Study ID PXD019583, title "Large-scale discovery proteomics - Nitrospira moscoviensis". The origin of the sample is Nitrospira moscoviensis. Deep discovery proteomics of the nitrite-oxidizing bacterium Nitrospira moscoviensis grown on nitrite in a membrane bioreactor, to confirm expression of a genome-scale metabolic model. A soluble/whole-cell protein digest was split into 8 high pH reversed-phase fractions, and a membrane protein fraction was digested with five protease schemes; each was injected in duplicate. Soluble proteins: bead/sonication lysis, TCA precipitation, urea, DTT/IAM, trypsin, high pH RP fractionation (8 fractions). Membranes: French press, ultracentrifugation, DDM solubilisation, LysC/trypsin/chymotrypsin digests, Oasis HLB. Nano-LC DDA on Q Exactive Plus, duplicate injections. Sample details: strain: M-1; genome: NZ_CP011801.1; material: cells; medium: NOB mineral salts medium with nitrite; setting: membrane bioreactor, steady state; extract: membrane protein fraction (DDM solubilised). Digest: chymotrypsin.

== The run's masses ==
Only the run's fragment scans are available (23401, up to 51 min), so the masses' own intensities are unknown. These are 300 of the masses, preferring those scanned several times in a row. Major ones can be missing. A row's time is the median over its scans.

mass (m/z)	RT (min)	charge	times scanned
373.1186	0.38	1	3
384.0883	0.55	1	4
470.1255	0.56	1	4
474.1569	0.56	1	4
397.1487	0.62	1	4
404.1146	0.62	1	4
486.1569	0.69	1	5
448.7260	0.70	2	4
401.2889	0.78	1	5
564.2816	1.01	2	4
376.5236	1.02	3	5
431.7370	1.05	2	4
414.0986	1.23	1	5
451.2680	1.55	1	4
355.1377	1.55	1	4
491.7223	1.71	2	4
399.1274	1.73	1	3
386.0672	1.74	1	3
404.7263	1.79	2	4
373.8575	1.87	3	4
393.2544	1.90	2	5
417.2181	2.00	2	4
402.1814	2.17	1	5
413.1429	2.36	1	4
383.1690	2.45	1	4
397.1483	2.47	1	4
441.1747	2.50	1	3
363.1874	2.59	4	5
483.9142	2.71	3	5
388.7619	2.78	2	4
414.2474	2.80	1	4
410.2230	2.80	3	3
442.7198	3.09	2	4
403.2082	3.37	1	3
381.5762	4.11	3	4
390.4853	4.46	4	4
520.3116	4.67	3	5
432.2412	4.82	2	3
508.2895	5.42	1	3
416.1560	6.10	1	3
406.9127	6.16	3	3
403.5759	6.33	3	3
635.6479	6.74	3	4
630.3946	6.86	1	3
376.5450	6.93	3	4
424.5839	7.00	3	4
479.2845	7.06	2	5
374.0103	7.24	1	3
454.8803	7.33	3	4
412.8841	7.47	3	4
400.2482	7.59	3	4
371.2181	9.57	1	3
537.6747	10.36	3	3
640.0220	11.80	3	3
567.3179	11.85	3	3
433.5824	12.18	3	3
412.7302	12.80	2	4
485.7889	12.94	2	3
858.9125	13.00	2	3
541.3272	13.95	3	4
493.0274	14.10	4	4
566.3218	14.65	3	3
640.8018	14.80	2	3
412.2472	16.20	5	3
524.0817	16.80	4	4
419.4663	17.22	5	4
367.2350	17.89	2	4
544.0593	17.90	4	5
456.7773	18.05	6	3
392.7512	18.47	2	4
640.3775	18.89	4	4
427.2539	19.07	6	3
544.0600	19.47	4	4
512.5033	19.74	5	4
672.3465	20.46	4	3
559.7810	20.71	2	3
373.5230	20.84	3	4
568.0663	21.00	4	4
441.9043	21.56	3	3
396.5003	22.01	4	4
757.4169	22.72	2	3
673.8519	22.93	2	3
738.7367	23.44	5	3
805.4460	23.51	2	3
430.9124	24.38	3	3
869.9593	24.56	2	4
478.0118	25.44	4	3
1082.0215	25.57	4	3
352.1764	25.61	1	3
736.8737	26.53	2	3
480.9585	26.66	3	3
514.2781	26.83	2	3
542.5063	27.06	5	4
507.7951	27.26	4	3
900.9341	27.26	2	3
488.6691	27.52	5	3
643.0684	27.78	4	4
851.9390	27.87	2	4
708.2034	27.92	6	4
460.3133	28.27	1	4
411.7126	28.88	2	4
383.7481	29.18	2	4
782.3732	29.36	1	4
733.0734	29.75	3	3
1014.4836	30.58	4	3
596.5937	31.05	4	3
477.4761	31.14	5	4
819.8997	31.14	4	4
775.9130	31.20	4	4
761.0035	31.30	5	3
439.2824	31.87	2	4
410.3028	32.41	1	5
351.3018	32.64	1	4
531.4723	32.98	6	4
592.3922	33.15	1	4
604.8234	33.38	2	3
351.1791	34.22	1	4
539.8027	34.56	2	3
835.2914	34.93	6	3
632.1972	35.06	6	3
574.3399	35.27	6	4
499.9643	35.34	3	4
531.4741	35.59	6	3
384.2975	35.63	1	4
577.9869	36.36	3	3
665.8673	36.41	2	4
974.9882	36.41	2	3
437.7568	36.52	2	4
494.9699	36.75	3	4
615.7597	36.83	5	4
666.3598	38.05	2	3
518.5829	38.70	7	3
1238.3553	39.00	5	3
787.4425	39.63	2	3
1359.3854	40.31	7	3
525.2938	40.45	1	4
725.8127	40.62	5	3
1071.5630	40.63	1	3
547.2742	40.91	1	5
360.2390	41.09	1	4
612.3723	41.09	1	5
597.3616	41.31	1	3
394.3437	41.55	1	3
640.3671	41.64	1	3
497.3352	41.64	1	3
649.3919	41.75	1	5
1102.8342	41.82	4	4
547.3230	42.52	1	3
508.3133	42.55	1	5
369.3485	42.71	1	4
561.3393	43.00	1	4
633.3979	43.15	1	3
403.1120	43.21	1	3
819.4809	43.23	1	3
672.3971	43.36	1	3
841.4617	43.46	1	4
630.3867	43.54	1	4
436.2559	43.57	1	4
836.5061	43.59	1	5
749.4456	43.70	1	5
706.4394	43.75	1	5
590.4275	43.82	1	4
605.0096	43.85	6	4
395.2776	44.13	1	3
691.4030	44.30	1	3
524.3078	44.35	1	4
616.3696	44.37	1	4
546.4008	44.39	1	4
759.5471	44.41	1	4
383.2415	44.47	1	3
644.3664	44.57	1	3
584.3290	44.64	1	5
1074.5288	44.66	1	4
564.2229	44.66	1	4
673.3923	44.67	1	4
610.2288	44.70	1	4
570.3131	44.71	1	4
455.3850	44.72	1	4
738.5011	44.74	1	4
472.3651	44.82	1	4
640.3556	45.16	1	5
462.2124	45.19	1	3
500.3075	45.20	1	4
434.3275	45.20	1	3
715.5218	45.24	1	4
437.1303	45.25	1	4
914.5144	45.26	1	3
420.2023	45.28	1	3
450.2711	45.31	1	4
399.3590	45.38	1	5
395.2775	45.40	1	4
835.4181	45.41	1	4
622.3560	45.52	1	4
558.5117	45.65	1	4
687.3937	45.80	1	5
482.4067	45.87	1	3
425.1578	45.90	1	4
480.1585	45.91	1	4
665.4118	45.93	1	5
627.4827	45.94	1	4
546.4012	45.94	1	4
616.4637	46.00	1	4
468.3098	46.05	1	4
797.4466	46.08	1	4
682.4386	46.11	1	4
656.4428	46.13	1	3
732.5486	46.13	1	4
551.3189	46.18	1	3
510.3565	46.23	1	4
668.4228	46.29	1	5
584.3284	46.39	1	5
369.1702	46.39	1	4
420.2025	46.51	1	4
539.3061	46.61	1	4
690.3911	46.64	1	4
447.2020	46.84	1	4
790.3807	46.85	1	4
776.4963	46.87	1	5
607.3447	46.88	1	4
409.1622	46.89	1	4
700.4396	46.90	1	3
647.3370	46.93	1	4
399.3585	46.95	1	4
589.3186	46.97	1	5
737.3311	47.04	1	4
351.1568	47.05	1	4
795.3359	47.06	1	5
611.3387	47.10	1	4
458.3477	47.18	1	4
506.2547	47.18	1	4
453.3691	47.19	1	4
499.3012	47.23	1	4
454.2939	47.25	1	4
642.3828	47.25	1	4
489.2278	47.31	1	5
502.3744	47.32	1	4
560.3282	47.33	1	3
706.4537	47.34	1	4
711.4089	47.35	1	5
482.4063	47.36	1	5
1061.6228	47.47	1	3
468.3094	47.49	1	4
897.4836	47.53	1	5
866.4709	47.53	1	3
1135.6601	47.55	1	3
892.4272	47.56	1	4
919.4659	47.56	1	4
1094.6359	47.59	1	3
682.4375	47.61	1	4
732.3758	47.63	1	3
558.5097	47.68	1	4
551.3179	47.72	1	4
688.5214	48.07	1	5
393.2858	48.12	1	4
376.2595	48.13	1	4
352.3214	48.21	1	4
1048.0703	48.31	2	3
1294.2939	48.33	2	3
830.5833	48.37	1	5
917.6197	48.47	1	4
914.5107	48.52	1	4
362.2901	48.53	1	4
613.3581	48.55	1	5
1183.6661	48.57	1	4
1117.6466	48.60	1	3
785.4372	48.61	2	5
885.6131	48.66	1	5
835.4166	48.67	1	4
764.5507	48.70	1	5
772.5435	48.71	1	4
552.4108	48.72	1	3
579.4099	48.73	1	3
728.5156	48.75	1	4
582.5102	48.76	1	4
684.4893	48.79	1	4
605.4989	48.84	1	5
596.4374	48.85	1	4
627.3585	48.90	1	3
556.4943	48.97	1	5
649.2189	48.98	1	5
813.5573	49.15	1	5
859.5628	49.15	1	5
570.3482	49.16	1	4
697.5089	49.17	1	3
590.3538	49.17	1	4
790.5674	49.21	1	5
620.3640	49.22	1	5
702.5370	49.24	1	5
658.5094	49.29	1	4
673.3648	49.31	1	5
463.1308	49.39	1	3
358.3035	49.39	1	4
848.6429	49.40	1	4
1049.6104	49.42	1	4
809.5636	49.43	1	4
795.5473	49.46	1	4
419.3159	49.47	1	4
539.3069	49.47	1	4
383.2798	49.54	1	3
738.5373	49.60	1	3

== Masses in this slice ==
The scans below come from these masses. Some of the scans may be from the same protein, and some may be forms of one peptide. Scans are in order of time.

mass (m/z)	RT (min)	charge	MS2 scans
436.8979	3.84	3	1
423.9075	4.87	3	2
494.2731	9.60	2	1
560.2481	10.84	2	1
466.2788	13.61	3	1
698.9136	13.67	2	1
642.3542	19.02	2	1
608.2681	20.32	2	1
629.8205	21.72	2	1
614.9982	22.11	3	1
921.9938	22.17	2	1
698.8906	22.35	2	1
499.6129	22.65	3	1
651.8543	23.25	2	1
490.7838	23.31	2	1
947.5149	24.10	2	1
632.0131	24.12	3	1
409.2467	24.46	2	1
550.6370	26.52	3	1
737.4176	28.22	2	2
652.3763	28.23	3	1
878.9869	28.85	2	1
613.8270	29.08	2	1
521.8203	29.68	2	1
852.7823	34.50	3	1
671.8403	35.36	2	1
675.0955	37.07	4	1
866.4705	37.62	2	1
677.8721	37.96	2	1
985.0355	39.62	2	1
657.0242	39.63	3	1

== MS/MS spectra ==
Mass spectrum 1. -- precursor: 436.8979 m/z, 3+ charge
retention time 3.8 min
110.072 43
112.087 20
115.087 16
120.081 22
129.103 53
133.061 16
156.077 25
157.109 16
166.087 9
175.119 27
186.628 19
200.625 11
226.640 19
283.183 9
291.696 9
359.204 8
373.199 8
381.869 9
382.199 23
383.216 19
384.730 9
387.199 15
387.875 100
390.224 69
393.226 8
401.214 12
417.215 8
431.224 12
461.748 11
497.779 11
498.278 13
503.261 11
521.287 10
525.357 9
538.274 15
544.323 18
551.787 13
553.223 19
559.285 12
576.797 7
Candidates:
* RTETGSRQARF (90%)
Source protein: RND efflux system, membrane fusion protein (NITMOv2_0024, A0A0K2G6A9)
Peaks accounted for: 120.08 -> immonium F, 112.09 -> immonium R-NH3, 387.20 -> b_3, 431.22 -> p-NH3^3+, 461.75 -> y_8^2+, 521.29 -> y_4, 166.09 -> y_1, 393.23 -> y_3, 359.20 -> a_3, 576.80 -> y_10^2+

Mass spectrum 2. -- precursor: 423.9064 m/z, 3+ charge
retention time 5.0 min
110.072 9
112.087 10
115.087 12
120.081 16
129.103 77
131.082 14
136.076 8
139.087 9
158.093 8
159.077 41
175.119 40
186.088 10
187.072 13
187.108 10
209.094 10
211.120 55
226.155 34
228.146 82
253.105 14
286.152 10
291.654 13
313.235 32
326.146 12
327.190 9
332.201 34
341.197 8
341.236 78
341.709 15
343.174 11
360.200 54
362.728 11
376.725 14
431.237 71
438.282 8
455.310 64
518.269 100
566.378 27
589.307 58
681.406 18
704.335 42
Candidates:
* ARIPKDASAGQR (90%)
Peaks accounted for: 518.27 -> y_5, 228.15 -> b_2, 431.24 -> y_4, 589.31 -> y_6, 211.12 -> b_2-NH3, 360.20 -> y_3, 704.34 -> y_7, 159.08 -> internal AS, 175.12 -> y_1, 226.16 -> internal PK, 332.20 -> b_6-H2O^2+, 313.24 -> a_3, 566.38 -> b_5, 681.41 -> b_6, 376.73 -> b_7^2+, 131.08 -> internal AS-CO, 187.07 -> internal DA, 343.17 -> y_3-NH3, 286.15 -> y_2-NH3, 112.09 -> immonium R-NH3, 186.09 -> internal GQ, 158.09 -> y_1-NH3, 438.28 -> b_4

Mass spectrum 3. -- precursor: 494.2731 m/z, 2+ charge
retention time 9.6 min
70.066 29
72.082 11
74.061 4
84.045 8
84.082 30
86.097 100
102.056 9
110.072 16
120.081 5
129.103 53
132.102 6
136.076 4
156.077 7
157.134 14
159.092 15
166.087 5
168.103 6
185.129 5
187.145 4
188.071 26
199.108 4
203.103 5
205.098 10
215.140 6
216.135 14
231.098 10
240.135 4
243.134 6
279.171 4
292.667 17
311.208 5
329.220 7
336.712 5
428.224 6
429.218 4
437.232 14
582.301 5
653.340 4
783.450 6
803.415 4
Candidates: no reliable match

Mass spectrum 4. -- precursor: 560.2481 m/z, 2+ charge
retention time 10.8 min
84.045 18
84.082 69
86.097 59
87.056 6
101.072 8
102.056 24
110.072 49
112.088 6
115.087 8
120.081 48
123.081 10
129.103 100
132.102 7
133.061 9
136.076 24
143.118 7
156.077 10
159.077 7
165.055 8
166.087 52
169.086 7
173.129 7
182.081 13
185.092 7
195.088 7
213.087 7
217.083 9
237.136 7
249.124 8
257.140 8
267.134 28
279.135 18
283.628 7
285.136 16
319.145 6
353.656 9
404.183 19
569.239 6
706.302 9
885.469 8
Candidates:
* HFHGSASETF (95%)
Source protein: Glycogen synthase (glgA, A0A0K2GFS6)
Peaks accounted for: 166.09 -> y_1, 110.07 -> immonium H, 120.08 -> immonium F, 267.13 -> y_2, 102.06 -> immonium E, 404.18 -> b_3-H2O, 84.05 -> immonium E-H2O, 285.14 -> b_2, 353.66 -> b_7-H2O^2+, 706.30 -> b_7-H2O, 257.14 -> a_2, 249.12 -> y_2-H2O, 283.63 -> b_5^2+, 319.15 -> b_6^2+

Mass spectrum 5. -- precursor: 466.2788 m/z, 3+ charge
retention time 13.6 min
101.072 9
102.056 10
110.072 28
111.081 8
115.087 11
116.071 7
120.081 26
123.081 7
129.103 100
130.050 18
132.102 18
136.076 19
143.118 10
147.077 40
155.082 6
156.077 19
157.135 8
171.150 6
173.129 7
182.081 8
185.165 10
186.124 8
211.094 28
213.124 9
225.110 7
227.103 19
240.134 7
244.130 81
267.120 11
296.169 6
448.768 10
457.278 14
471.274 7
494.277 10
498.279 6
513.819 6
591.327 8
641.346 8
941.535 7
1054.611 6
Candidates:
* KGTVKENAILVPQ (90%)
Source protein: RND efflux system, membrane fusion protein (NITMOv2_0024, A0A0K2G6A9)
Peaks accounted for: 244.13 -> y_2, 147.08 -> y_1, 227.10 -> y_2-NH3, 130.05 -> y_1-NH3, 102.06 -> immonium E, 101.07 -> immonium Q, 186.12 -> b_2, 471.27 -> b_9^2+, 941.54 -> b_9

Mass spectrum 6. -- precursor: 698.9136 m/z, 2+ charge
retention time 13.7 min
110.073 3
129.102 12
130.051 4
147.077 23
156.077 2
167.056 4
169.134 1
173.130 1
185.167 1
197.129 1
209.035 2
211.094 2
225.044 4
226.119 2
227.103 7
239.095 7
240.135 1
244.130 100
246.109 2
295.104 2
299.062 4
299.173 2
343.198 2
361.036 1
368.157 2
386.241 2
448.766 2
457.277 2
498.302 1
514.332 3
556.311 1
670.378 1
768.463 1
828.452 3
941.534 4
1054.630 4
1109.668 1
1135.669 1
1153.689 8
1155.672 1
Same neutral mass as scan 5, in a different charge state and at about the same time. Shared peaks include scan 5's b_9, y_1 and y_2.
Candidates:
* KGTVKENAILVPQ (99%)
Source protein: RND efflux system, membrane fusion protein (NITMOv2_0024, A0A0K2G6A9)
Peaks accounted for: 244.13 -> y_2, 147.08 -> y_1, 1153.69 -> b_11, 227.10 -> y_2-NH3, 1054.63 -> b_10, 130.05 -> y_1-NH3, 941.53 -> b_9, 828.45 -> b_8, 514.33 -> b_5, 386.24 -> b_4, 343.20 -> y_3, 299.17 -> internal NAI, 226.12 -> y_2-H2O, 1135.67 -> b_11-H2O, 169.13 -> internal VP-CO, 197.13 -> internal VP

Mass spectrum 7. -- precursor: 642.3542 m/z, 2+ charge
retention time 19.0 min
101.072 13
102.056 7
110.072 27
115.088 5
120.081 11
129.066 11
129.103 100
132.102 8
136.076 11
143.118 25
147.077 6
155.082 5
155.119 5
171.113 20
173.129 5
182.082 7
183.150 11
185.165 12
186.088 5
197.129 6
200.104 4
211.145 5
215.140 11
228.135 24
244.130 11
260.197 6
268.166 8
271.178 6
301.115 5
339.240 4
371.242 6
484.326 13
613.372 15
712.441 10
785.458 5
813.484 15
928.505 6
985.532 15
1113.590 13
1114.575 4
Candidates:
* VAGAGDTVEIRPV (99%)
Source protein: RND efflux system, membrane fusion protein (NITMOv2_0024, A0A0K2G6A9)
Peaks accounted for: 143.12 -> a_2, 228.14 -> b_3, 171.11 -> b_2, 985.53 -> y_9, 813.48 -> y_7, 613.37 -> y_5, 484.33 -> y_4, 1113.59 -> y_11, 215.14 -> y_2, 712.44 -> y_6, 102.06 -> immonium E, 371.24 -> y_3, 197.13 -> y_2-H2O, 928.51 -> y_8, 301.12 -> internal GAGD, 186.09 -> internal GAG, 200.10 -> internal AGA

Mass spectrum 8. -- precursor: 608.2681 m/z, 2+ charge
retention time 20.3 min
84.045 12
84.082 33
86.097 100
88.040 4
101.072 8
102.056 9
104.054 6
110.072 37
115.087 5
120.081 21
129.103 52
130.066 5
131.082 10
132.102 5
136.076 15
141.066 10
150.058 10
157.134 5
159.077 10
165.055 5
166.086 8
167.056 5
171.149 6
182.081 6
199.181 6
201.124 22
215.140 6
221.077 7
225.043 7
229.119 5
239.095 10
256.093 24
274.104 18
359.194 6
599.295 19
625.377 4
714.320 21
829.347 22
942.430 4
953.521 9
Candidates:
* ASDIDN[Deamidated]GFRGY (99%)
Source protein: CHASE3 domain-containing protein (NITMOv2_4532, A0A0K2GJ01)
Peaks accounted for: 86.10 -> immonium L/I, 256.09 -> b_3-H2O, 201.12 -> internal DI-CO, 829.35 -> y_7, 120.08 -> immonium F, 714.32 -> y_6, 599.30 -> y_5, 274.10 -> b_3, 136.08 -> immonium Y, 141.07 -> b_2-H2O, 131.08 -> a_2, 159.08 -> b_2, 182.08 -> y_1, 229.12 -> internal DI, 88.04 -> immonium D, 942.43 -> y_8

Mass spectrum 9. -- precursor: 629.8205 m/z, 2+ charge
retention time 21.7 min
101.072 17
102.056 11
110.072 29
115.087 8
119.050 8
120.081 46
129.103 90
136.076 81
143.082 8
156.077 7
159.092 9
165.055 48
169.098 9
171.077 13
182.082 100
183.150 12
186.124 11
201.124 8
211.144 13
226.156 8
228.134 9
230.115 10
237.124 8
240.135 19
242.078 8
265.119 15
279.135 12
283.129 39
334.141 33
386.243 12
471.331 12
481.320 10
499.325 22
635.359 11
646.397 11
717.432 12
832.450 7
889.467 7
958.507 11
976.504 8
Candidates:
* KGTVIFADGSTY (99%)
Source protein: RND efflux system, membrane fusion protein (NITMOv2_0024, A0A0K2G6A9)
Peaks accounted for: 182.08 -> y_1, 136.08 -> immonium Y, 120.08 -> immonium F, 283.13 -> y_2, 334.14 -> internal FAD, 499.33 -> b_5, 265.12 -> y_2-H2O, 386.24 -> b_4, 471.33 -> a_5, 717.43 -> b_7, 186.12 -> b_2, 646.40 -> b_6, 958.51 -> b_10-H2O, 481.32 -> b_5-H2O, 169.10 -> b_2-NH3, 976.50 -> b_10, 201.12 -> internal TV, 889.47 -> b_9, 832.45 -> b_8

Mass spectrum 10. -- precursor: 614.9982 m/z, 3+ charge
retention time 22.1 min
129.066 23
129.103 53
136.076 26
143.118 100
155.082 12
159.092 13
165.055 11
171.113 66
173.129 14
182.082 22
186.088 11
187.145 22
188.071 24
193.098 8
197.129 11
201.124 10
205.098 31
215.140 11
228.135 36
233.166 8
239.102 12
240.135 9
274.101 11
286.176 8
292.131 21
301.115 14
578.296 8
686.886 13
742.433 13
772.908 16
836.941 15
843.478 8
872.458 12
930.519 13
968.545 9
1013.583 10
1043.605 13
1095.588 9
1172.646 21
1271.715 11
Compared with scan 7, this peptide measures about 559.28 Da heavier. Shared peaks include that scan's b_2 and b_3. Shifted by that mass: scan 7's y_3 to 930.52 (y_8 here), y_4 to 1043.61 (y_9 here), y_5 to 1172.65 (y_10 here), y_6 to 1271.72 (y_11 here).
Candidates:
* VAGAGDTVEIRPVKASSW (99%)
Source protein: RND efflux system, membrane fusion protein (NITMOv2_0024, A0A0K2G6A9)
Peaks accounted for: 143.12 -> a_2, 171.11 -> b_2, 228.14 -> b_3, 205.10 -> y_1, 129.07 -> internal AG, 1172.65 -> y_10, 292.13 -> y_2, 772.91 -> y_14^2+, 836.94 -> y_16^2+, 173.13 -> internal TV-CO, 301.12 -> internal GAGD, 930.52 -> y_8, 159.09 -> immonium W, 1043.61 -> y_9, 686.89 -> y_12^2+, 872.46 -> y_17^2+, 197.13 -> internal PV, 1271.72 -> y_11, 186.09 -> internal GAG, 201.12 -> internal TV, 578.30 -> y_5

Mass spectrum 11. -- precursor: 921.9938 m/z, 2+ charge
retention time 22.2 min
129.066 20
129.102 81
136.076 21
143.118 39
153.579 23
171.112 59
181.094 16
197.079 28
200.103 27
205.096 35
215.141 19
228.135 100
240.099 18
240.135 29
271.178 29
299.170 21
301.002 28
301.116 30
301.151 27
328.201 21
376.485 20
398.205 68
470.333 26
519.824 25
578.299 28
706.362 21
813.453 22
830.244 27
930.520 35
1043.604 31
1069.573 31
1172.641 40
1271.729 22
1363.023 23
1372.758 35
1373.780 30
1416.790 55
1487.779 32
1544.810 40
The same neutral mass as scan 10, at another charge and at about the same time. Shared peaks include that scan's b_2, b_3, y_1, y_5, y_8, y_9, y_10 and y_11.
Candidates:
* VAGAGDTVEIRPVKASSW (99%)
Source protein: RND efflux system, membrane fusion protein (NITMOv2_0024, A0A0K2G6A9)
Peaks accounted for: 228.14 -> b_3, 171.11 -> b_2, 1544.81 -> y_14, 1172.64 -> y_10, 143.12 -> a_2, 205.10 -> y_1, 930.52 -> y_8, 1372.76 -> y_12, 1487.78 -> y_13, 1043.60 -> y_9, 1069.57 -> b_11, 301.12 -> internal GAGD, 271.18 -> a_4, 578.30 -> y_5, 200.10 -> internal AGA, 1271.73 -> y_11, 299.17 -> b_4, 129.07 -> internal AG

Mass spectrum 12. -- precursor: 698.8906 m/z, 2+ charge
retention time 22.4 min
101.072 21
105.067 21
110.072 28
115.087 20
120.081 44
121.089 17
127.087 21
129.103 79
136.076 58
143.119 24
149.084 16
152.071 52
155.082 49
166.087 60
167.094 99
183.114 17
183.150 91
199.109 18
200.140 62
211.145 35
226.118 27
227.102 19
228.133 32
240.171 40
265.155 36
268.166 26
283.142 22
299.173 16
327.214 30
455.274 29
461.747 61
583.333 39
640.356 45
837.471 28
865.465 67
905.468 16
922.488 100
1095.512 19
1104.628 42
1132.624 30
Candidates:
* RAVQQGPQGPIVF (99%)
Source protein: RND efflux system, membrane fusion protein (NITMOv2_0024, A0A0K2G6A9)
Peaks accounted for: 922.49 -> b_9, 865.47 -> b_8, 461.75 -> b_9^2+, 166.09 -> y_1, 640.36 -> b_6, 120.08 -> immonium F, 1104.63 -> a_11, 583.33 -> b_5, 265.16 -> y_2, 1132.62 -> b_11, 327.21 -> b_3, 455.27 -> b_4, 837.47 -> a_8, 268.17 -> internal GPI, 283.14 -> internal QGP, 101.07 -> immonium Q, 299.17 -> internal AVQ, 905.47 -> b_9-NH3

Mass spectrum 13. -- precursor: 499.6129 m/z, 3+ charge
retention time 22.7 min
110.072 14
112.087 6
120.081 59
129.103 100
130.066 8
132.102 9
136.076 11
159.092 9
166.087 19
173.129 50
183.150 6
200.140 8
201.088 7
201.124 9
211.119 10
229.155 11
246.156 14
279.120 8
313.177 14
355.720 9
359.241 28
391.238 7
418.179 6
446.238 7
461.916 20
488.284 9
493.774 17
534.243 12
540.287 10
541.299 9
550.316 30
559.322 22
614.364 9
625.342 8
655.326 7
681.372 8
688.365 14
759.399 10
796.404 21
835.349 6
Candidates:
* [Gln->pyro-Glu]-QSAKARIAEAEARL (99%)
Source protein: RND efflux system, membrane fusion protein (NITMOv2_0024, A0A0K2G6A9)
Peaks accounted for: 550.32 -> y_10^2+, 359.24 -> y_3, 559.32 -> y_5, 313.18 -> b_6^2+, 688.37 -> y_6, 759.40 -> y_7, 488.28 -> y_4, 614.36 -> y_11^2+, 132.10 -> y_1, 625.34 -> b_6, 112.09 -> immonium R-NH3

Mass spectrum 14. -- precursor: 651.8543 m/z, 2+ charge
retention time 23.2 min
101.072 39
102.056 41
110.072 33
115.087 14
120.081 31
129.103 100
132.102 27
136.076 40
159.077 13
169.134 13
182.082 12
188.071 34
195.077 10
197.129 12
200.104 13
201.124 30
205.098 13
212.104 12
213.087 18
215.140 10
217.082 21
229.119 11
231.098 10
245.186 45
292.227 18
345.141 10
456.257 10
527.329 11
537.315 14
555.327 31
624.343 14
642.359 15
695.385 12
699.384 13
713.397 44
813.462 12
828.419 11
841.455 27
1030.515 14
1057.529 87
Candidates:
* EGRLVSAQTDLL isolated at M+1 (90%)
Source protein: RND efflux system, membrane fusion protein (NITMOv2_0024, A0A0K2G6A9)
Peaks accounted for: 1057.53 -> b_10, 245.19 -> y_2, 713.40 -> b_7, 102.06 -> a_1, 101.07 -> immonium Q, 555.33 -> b_5, 201.12 -> internal DL-CO, 132.10 -> y_1, 841.46 -> b_8, 217.08 -> internal TD, 642.36 -> b_6, 624.34 -> b_6-H2O, 537.32 -> b_5-H2O, 159.08 -> a_2, 200.10 -> internal AQ, 695.39 -> b_7-H2O, 813.46 -> a_8, 229.12 -> internal DL, 527.33 -> a_5, 456.26 -> b_4, 345.14 -> internal QTD

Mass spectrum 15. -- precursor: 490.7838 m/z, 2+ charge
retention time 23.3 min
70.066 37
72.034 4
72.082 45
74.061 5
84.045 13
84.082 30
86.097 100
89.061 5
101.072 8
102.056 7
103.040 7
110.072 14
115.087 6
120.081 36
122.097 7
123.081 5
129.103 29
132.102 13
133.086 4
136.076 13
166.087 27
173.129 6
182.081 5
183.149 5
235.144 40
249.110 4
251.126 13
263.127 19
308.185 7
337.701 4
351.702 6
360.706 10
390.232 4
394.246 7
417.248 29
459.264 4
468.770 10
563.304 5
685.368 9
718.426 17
Candidates: none found

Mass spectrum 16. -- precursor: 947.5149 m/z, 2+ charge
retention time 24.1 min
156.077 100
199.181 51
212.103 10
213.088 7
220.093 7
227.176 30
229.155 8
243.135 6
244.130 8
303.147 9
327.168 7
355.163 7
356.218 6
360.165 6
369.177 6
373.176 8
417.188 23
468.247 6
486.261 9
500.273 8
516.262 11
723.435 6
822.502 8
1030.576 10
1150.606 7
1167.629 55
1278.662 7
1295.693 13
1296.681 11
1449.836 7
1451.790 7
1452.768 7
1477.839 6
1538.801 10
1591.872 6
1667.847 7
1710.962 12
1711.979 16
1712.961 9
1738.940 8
Candidates:
* IIESGVQPGERVIVGGFH (99%)
Source protein: RND efflux system, membrane fusion protein (NITMOv2_0024, A0A0K2G6A9)
Peaks accounted for: 156.08 -> y_1, 1167.63 -> y_11, 199.18 -> a_2, 227.18 -> b_2, 417.19 -> y_4, 1711.98 -> a_17 13C, 1295.69 -> y_12, 1710.96 -> a_17, 516.26 -> y_5, 1538.80 -> y_15, 303.15 -> y_2, 244.13 -> internal SGV, 1738.94 -> b_17, 500.27 -> b_5, 1667.85 -> y_16, 1278.66 -> y_12-NH3, 1449.84 -> a_14, 1150.61 -> y_11-NH3, 1451.79 -> y_14, 1477.84 -> b_14, 1591.87 -> b_16, 360.17 -> y_3, 243.14 -> internal IE, 356.22 -> b_3

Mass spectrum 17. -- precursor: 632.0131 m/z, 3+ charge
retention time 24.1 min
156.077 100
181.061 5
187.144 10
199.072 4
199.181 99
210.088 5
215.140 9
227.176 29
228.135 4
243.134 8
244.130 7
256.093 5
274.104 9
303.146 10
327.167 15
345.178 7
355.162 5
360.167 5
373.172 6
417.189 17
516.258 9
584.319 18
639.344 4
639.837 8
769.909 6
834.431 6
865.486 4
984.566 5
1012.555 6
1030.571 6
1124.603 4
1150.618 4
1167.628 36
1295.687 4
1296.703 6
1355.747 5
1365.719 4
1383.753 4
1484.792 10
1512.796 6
The same neutral mass as scan 16, in a different charge state and at about the same time. The peaks in common include that scan's b_2, y_1, y_2, y_3, y_4, y_5, y_11 and y_12.
Candidates:
* IIESGVQPGERVIVGGFH (99%)
Source protein: RND efflux system, membrane fusion protein (NITMOv2_0024, A0A0K2G6A9)
Peaks accounted for: 156.08 -> y_1, 199.18 -> a_2, 1167.63 -> y_11, 227.18 -> b_2, 584.32 -> y_11^2+, 417.19 -> y_4, 303.15 -> y_2, 516.26 -> y_5, 215.14 -> internal IE-CO, 274.10 -> internal ESG, 639.84 -> y_12-NH3^2+, 243.13 -> internal IE, 244.13 -> internal SGV, 834.43 -> y_16^2+, 769.91 -> y_15^2+, 373.17 -> internal ESGV, 360.17 -> y_3, 256.09 -> internal ESG-H2O, 639.34 -> y_12-H2O^2+, 1295.69 -> y_12, 228.14 -> internal VQ

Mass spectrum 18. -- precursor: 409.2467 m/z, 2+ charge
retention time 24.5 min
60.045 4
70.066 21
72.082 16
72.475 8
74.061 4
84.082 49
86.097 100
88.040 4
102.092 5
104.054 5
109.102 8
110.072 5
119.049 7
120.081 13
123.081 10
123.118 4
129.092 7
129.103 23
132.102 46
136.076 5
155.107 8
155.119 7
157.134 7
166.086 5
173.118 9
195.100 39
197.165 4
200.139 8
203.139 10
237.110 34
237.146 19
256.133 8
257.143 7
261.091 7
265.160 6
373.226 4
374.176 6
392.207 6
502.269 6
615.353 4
Candidates:
* KLMEIAL (95%)
Source protein: Uncharacterized protein (NITMOv2_3620, A0A0K2GHC3)
Peaks accounted for: 86.10 -> immonium L/I, 84.08 -> immonium K-NH3, 132.10 -> y_1, 203.14 -> y_2, 502.27 -> b_4, 374.18 -> internal LME, 104.05 -> immonium M, 373.23 -> b_3, 615.35 -> b_5

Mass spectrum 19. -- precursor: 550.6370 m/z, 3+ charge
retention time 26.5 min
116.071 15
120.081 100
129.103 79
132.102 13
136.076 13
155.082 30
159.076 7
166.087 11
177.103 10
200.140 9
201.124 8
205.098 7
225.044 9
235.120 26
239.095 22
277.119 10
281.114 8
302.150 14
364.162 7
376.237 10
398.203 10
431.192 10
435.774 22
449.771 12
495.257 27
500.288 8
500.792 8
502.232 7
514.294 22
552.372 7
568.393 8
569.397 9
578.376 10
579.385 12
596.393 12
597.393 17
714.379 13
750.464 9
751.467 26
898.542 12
Candidates:
* AKTGGLADVTGALPHEL (90%)
Source protein: Glycogen synthase (glgA, A0A0K2GFS6)
Peaks accounted for: 495.26 -> y_4, 714.38 -> b_8, 132.10 -> y_1, 398.20 -> y_3, 200.14 -> b_2

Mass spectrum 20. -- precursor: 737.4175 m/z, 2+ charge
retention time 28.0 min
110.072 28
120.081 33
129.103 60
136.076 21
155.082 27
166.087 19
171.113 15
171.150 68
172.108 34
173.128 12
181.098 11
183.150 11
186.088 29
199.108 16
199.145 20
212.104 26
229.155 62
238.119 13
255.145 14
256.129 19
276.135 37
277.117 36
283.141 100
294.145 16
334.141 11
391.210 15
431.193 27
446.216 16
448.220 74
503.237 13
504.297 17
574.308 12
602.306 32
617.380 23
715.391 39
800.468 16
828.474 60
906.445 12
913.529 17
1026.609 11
Candidates:
* VVPNPHGVLLPGQF (90%)
Source protein: RND efflux system, membrane fusion protein (NITMOv2_0024, A0A0K2G6A9)
Peaks accounted for: 283.14 -> internal PGQ, 448.22 -> y_4, 171.15 -> a_2, 276.14 -> y_2-H2O, 277.12 -> y_2-NH3, 120.08 -> immonium F, 602.31 -> internal PNPHGV, 110.07 -> immonium H, 431.19 -> y_4-NH3, 617.38 -> internal PHGVLL, 199.15 -> b_2, 166.09 -> y_1, 504.30 -> internal PHGVL, 913.53 -> b_9, 446.22 -> internal PNPH, 294.15 -> y_2, 391.21 -> internal PHGV, 503.24 -> internal PNPHG, 334.14 -> y_3-NH3, 1026.61 -> b_10

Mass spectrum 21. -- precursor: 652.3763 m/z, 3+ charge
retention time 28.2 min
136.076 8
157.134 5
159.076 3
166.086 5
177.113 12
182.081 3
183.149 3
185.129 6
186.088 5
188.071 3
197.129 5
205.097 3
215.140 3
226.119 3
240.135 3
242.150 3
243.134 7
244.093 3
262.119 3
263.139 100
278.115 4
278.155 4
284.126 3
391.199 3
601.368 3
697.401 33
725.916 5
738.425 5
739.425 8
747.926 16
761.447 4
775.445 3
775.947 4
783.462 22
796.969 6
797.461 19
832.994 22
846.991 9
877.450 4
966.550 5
Candidates:
* GTVPIVRRTGGLADTVVPF (90%)
Source protein: Glycogen synthase (glgA, A0A0K2GFS6)
Peaks accounted for: 263.14 -> y_2, 697.40 -> b_14^2+, 797.46 -> b_16^2+, 747.93 -> b_15^2+, 846.99 -> b_17^2+, 185.13 -> internal LA, 157.13 -> internal LA-CO, 197.13 -> internal VP, 166.09 -> y_1, 242.15 -> internal GLA, 240.14 -> b_3-H2O, 159.08 -> b_2

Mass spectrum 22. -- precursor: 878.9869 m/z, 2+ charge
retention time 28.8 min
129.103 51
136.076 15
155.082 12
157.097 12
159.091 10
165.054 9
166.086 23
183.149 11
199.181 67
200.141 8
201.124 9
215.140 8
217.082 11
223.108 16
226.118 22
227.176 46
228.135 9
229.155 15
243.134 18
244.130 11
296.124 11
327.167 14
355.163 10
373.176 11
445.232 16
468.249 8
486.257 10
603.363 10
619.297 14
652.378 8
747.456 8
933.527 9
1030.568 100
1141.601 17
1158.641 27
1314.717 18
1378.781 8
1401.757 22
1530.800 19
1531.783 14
Compared with scan 16, this peptide measures about 137.06 Da lighter. Shared peaks include that scan's b_2. Moved by the same mass: that scan's y_2 to 166.09 (y_1 here), y_3 to 223.11 (y_2 here), y_11 to 1030.57 (y_10 here), y_12 to 1158.64 (y_11 here), y_14 to 1314.72 (y_13 here).
Candidates:
* IIESGVQPGERVIVGGF (99%)
Source protein: RND efflux system, membrane fusion protein (NITMOv2_0024, A0A0K2G6A9)
Peaks accounted for: 1030.57 -> y_10, 199.18 -> a_2, 129.10 -> internal GV-CO, 227.18 -> b_2, 1158.64 -> y_11, 166.09 -> y_1, 1401.76 -> y_14, 226.12 -> internal QP, 1530.80 -> y_15, 1314.72 -> y_13, 243.13 -> internal IE, 1141.60 -> y_11-NH3, 223.11 -> y_2, 157.10 -> internal GV, 155.08 -> internal PG, 244.13 -> internal SGV, 217.08 -> internal ES, 373.18 -> internal ESGV, 228.14 -> internal VQ, 933.53 -> y_9, 215.14 -> internal IE-CO, 747.46 -> y_7, 652.38 -> internal PGERVI, 200.14 -> internal VQ-CO, 1378.78 -> b_13

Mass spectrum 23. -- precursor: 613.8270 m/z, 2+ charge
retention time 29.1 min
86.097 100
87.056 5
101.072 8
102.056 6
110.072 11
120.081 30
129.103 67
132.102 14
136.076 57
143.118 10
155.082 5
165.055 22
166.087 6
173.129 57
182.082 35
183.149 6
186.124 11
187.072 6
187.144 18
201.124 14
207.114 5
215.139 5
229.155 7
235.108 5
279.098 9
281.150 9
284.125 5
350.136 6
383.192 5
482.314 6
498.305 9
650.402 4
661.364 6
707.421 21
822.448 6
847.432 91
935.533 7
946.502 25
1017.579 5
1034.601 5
Candidates:
* IRIDYADVVY (99%)
Source protein: Protein translocase subunit SecA (secA, A0A0K2G7Q5)
Peaks accounted for: 86.10 -> immonium L/I, 847.43 -> b_7, 136.08 -> immonium Y, 182.08 -> y_1, 946.50 -> b_8, 281.15 -> y_2, 279.10 -> internal DY, 498.31 -> b_4, 187.07 -> internal AD, 350.14 -> internal DYA, 661.36 -> b_5, 235.11 -> internal YA, 207.11 -> internal YA-CO

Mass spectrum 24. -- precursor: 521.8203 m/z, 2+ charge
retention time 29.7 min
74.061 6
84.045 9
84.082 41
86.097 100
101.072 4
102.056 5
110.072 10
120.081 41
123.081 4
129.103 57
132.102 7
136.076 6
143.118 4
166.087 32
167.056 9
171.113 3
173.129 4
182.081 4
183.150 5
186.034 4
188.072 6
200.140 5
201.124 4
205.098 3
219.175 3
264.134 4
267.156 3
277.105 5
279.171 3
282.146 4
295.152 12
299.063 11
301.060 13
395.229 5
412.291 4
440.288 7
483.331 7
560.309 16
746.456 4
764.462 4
Candidates:
* AKIGLPPSLF (90%)
Source protein: Glycogen synthase (glgA, A0A0K2GFS6)
Peaks accounted for: 86.10 -> immonium L/I, 120.08 -> immonium F, 84.08 -> immonium K-NH3, 166.09 -> y_1, 560.31 -> y_5, 483.33 -> b_5, 200.14 -> b_2, 395.23 -> internal LPPS, 143.12 -> internal IG-CO, 173.13 -> internal SL-CO, 764.46 -> b_8, 282.15 -> internal PPS, 201.12 -> internal SL, 412.29 -> internal KIGL, 264.13 -> internal PPS-H2O, 746.46 -> b_8-H2O, 279.17 -> y_2, 171.11 -> internal IG

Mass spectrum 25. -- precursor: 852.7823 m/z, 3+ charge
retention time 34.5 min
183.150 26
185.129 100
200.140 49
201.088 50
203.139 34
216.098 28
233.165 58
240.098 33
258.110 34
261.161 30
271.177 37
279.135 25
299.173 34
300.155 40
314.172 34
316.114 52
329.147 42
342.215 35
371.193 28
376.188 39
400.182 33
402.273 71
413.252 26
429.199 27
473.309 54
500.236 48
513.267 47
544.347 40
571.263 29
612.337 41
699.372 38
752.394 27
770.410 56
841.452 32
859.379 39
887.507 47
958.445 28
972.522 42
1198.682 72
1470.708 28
Candidates:
* LAEQAVSQKDVDDAIAEDLAAKAAL isolated at M+1 (90%)
Source protein: RND efflux system, membrane fusion protein (NITMOv2_0024, A0A0K2G6A9)
Peaks accounted for: 185.13 -> b_2, 402.27 -> y_4, 473.31 -> y_5, 316.11 -> internal AED, 513.27 -> b_5, 329.15 -> internal AEQ, 612.34 -> b_6, 544.35 -> y_6, 300.16 -> internal DAI, 699.37 -> b_7, 271.18 -> internal AAK, 342.22 -> internal AAKA, 299.17 -> internal QAV, 314.17 -> b_3, 203.14 -> y_2, 400.18 -> internal AEQA, 1470.71 -> b_14, 371.19 -> internal DAIA, 429.20 -> internal IAED

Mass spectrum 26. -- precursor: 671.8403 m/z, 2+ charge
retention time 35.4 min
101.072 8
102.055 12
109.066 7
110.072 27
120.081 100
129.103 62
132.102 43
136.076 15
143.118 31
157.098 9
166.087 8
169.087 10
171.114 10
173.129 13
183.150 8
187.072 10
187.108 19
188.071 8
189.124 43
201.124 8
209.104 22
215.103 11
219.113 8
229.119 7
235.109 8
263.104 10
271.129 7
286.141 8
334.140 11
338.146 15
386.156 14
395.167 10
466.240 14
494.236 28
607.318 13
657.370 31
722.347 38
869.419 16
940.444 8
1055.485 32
Candidates:
* AHEGVLDFADVGL (99%)
Source protein: RND efflux system, membrane fusion protein (NITMOv2_0024, A0A0K2G6A9)
Peaks accounted for: 120.08 -> immonium F, 129.10 -> internal GV-CO, 189.12 -> y_2, 132.10 -> y_1, 722.35 -> b_7, 1055.49 -> b_10, 494.24 -> b_5, 110.07 -> immonium H, 209.10 -> b_2, 187.11 -> internal DV-CO, 869.42 -> b_8, 338.15 -> b_3, 466.24 -> a_5, 607.32 -> b_6, 102.06 -> immonium E, 215.10 -> internal DV, 334.14 -> internal DFA, 395.17 -> b_4, 187.07 -> internal EG, 263.10 -> internal DF, 171.11 -> y_2-H2O, 157.10 -> internal GV, 201.12 -> internal LD-CO, 940.44 -> b_9, 235.11 -> internal DF-CO, 286.14 -> internal EGV, 219.11 -> internal FA, 229.12 -> internal LD

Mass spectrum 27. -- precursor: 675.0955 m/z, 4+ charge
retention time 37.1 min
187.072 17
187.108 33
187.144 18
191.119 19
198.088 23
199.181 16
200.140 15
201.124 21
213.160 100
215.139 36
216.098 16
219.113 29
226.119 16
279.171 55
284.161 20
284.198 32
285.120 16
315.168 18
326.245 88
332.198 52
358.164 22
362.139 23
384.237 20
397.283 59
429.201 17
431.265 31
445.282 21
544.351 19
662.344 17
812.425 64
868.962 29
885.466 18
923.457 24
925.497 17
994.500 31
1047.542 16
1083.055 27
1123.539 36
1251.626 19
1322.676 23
Candidates:
* VSGTGMADELISTIAKEAGKERGVDY (90%)
Source protein: Uncharacterized protein (NITMOv2_3298, A0A0K2GFG2)
Peaks accounted for: 812.43 -> y_15^2+, 1123.54 -> y_10, 187.11 -> b_2, 994.50 -> y_9, 868.96 -> y_16^2+, 1083.06 -> y_20^2+, 923.46 -> y_8, 1322.68 -> y_12, 198.09 -> internal GTG-H2O, 358.16 -> internal DEL, 1251.63 -> y_11, 315.17 -> internal GKE, 925.50 -> y_17^2+, 429.20 -> internal ADEL, 1047.54 -> y_19^2+, 226.12 -> b_3-H2O, 216.10 -> internal GTG

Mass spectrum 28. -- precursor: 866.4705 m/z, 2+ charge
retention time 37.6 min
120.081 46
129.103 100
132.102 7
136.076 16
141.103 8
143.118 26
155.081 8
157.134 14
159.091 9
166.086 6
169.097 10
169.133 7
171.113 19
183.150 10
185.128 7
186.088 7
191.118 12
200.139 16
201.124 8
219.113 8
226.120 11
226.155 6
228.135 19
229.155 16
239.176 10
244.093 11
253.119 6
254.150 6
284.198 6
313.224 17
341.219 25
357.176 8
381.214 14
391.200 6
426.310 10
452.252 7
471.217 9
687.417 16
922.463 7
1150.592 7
Candidates:
* LGIGIQDLNQDLAKSF (99%)
Source protein: Putative periplasmic serine endoprotease DegP-like (NITMOv2_0222, A0A0K2G6R1)
Peaks accounted for: 120.08 -> immonium F, 143.12 -> a_2, 341.22 -> b_4, 228.14 -> internal GIG, 171.11 -> b_2, 313.22 -> a_4, 381.21 -> y_3, 357.18 -> internal IQD, 452.25 -> y_4, 922.46 -> y_8, 253.12 -> y_2, 166.09 -> y_1, 284.20 -> b_3

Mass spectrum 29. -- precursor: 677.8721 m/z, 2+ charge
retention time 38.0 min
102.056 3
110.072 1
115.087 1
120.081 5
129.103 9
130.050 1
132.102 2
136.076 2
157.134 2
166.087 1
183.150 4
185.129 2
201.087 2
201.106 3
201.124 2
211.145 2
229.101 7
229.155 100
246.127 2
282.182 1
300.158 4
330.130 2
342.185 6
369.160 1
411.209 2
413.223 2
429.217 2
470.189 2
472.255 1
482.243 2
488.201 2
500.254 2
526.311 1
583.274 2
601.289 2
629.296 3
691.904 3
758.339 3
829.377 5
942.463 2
Candidates:
* LAPMLSAEEALPL (99%)
Source protein: CHASE3 domain-containing protein (NITMOv2_4532, A0A0K2GJ01)
Peaks accounted for: 229.16 -> y_2, 229.10 -> internal PM, 342.19 -> internal PML, 629.30 -> internal PMLSAE, 102.06 -> immonium E, 201.11 -> internal PM-CO, 413.22 -> b_4, 429.22 -> internal PMLS, 157.13 -> a_2, 185.13 -> b_2, 132.10 -> y_1, 942.46 -> b_9, 330.13 -> internal AEE, 500.25 -> internal PMLSA, 201.12 -> internal LS, 201.09 -> internal AE, 211.15 -> y_2-H2O, 526.31 -> b_5, 282.18 -> b_3

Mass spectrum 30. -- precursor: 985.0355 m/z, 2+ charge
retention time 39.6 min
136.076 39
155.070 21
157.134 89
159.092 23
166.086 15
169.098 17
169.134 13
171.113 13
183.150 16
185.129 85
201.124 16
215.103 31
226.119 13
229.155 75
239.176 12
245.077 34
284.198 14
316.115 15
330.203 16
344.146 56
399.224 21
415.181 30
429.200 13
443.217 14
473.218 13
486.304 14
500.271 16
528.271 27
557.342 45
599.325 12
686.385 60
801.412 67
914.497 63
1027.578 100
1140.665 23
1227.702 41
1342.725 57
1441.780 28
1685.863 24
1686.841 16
Candidates:
* AIVDEVDSILIDEARTPL (99%)
Source protein: Protein translocase subunit SecA (secA, A0A0K2G7Q5)
Peaks accounted for: 1027.58 -> y_9, 157.13 -> a_2, 185.13 -> b_2, 229.16 -> y_2, 801.41 -> y_7, 914.50 -> y_8, 686.39 -> y_6, 1342.73 -> y_12, 344.15 -> internal VDE, 557.34 -> y_5, 1227.70 -> y_11, 245.08 -> internal DE, 215.10 -> internal VD, 1441.78 -> y_13, 528.27 -> b_5, 1685.86 -> y_15, 1140.67 -> y_10, 399.22 -> b_4, 500.27 -> a_5, 201.12 -> internal SI, 330.20 -> y_3, 316.12 -> internal DEA, 284.20 -> b_3, 486.30 -> y_4, 443.22 -> internal VDEV, 429.20 -> internal IDEA

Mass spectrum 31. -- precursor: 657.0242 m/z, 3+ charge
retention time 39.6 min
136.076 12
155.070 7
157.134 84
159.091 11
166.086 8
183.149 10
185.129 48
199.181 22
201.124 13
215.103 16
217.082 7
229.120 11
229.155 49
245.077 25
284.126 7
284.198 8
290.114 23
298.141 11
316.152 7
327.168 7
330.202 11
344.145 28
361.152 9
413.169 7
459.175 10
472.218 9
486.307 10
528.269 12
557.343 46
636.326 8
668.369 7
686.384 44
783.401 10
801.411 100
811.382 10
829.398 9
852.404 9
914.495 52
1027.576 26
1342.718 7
The same neutral mass as scan 30, in a different charge state and at about the same time. Shared peaks include that scan's y_3, y_4, y_5, y_6, y_7, y_8, y_9 and y_12.
Candidates:
* AIVDEVDSILIDEARTPL (99%)
Source protein: Protein translocase subunit SecA (secA, A0A0K2G7Q5)
Peaks accounted for: 801.41 -> y_7, 157.13 -> a_2, 914.50 -> y_8, 229.16 -> y_2, 185.13 -> b_2, 557.34 -> y_5, 686.38 -> y_6, 344.15 -> internal VDE, 1027.58 -> y_9, 245.08 -> internal DE, 215.10 -> internal VD, 201.12 -> internal SI, 528.27 -> b_5, 229.12 -> internal EV, 330.20 -> y_3, 298.14 -> internal DSI-H2O, 811.38 -> b_8-H2O, 459.18 -> internal DEVD, 783.40 -> y_7-H2O, 486.31 -> y_4, 829.40 -> b_8, 472.22 -> internal DEAR, 284.20 -> b_3, 1342.72 -> y_12, 217.08 -> internal DE-CO, 668.37 -> y_6-H2O, 316.15 -> internal DSI

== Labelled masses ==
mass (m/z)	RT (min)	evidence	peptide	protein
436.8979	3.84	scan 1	RTETGSRQARF	RND efflux system, membrane fusion protein (A0A0K2G6A9)
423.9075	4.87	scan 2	ARIPKDASAGQR	-
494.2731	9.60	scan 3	not assigned	-
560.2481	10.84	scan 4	HFHGSASETF	glgA
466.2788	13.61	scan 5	KGTVKENAILVPQ	RND efflux system, membrane fusion protein (A0A0K2G6A9)
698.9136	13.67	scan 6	KGTVKENAILVPQ	RND efflux system, membrane fusion protein (A0A0K2G6A9)
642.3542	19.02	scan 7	VAGAGDTVEIRPV	RND efflux system, membrane fusion protein (A0A0K2G6A9)
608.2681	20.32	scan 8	ASDIDN[Deamidated]GFRGY	CHASE3 domain-containing protein (A0A0K2GJ01)
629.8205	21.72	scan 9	KGTVIFADGSTY	RND efflux system, membrane fusion protein (A0A0K2G6A9)
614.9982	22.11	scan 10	VAGAGDTVEIRPVKASSW	RND efflux system, membrane fusion protein (A0A0K2G6A9)
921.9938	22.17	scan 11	VAGAGDTVEIRPVKASSW	RND efflux system, membrane fusion protein (A0A0K2G6A9)
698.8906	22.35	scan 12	RAVQQGPQGPIVF	RND efflux system, membrane fusion protein (A0A0K2G6A9)
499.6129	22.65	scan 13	[Gln->pyro-Glu]-QSAKARIAEAEARL	RND efflux system, membrane fusion protein (A0A0K2G6A9)
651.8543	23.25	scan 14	EGRLVSAQTDLL isolated at M+1	RND efflux system, membrane fusion protein (A0A0K2G6A9)
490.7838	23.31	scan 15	not assigned	-
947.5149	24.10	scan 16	IIESGVQPGERVIVGGFH	RND efflux system, membrane fusion protein (A0A0K2G6A9)
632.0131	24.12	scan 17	IIESGVQPGERVIVGGFH	RND efflux system, membrane fusion protein (A0A0K2G6A9)
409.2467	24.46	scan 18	KLMEIAL	Uncharacterized protein (A0A0K2GHC3)
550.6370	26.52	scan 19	AKTGGLADVTGALPHEL	glgA
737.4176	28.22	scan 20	VVPNPHGVLLPGQF	RND efflux system, membrane fusion protein (A0A0K2G6A9)
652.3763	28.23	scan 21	GTVPIVRRTGGLADTVVPF	glgA
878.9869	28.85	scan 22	IIESGVQPGERVIVGGF	RND efflux system, membrane fusion protein (A0A0K2G6A9)
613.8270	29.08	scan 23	IRIDYADVVY	secA
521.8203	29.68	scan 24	AKIGLPPSLF	glgA
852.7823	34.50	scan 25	LAEQAVSQKDVDDAIAEDLAAKAAL isolated at M+1	RND efflux system, membrane fusion protein (A0A0K2G6A9)
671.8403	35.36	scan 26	AHEGVLDFADVGL	RND efflux system, membrane fusion protein (A0A0K2G6A9)
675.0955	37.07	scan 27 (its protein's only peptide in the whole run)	VSGTGMADELISTIAKEAGKERGVDY	Uncharacterized protein (A0A0K2GFG2) (rests on one peptide)
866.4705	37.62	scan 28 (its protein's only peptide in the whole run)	LGIGIQDLNQDLAKSF	Putative periplasmic serine endoprotease DegP-like (A0A0K2G6R1) (rests on one peptide)
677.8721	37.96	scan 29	LAPMLSAEEALPL	CHASE3 domain-containing protein (A0A0K2GJ01)
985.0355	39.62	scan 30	AIVDEVDSILIDEARTPL	secA
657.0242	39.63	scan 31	AIVDEVDSILIDEARTPL	secA

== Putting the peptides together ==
- Scans 1, 5, 6, 7, 9, 10, 11, 12, 13, 14, 16, 17, 20, 22, 25 and 26: 13 peptides of RND efflux system, membrane fusion protein (NITMOv2_0024, A0A0K2G6A9). These scans cover residues 111-124, 138-162, 196-207, 248-297, 303-346 and 352-369 of its 415 residues.
- Scans 4, 19, 21 and 24: 4 peptides of Glycogen synthase (glgA, A0A0K2GFS6). These scans cover residues 23-39, 195-204, 407-425 and 439-448 of its 493 residues.
- Scans 8 and 29: 2 peptides of CHASE3 domain-containing protein (NITMOv2_4532, A0A0K2GJ01). These scans cover residues 60-70 and 79-91 of its 213 residues.
- Scans 23, 30 and 31: 2 peptides of Protein translocase subunit SecA (secA, A0A0K2G7Q5). These scans cover residues 225-242 and 420-429 of its 907 residues.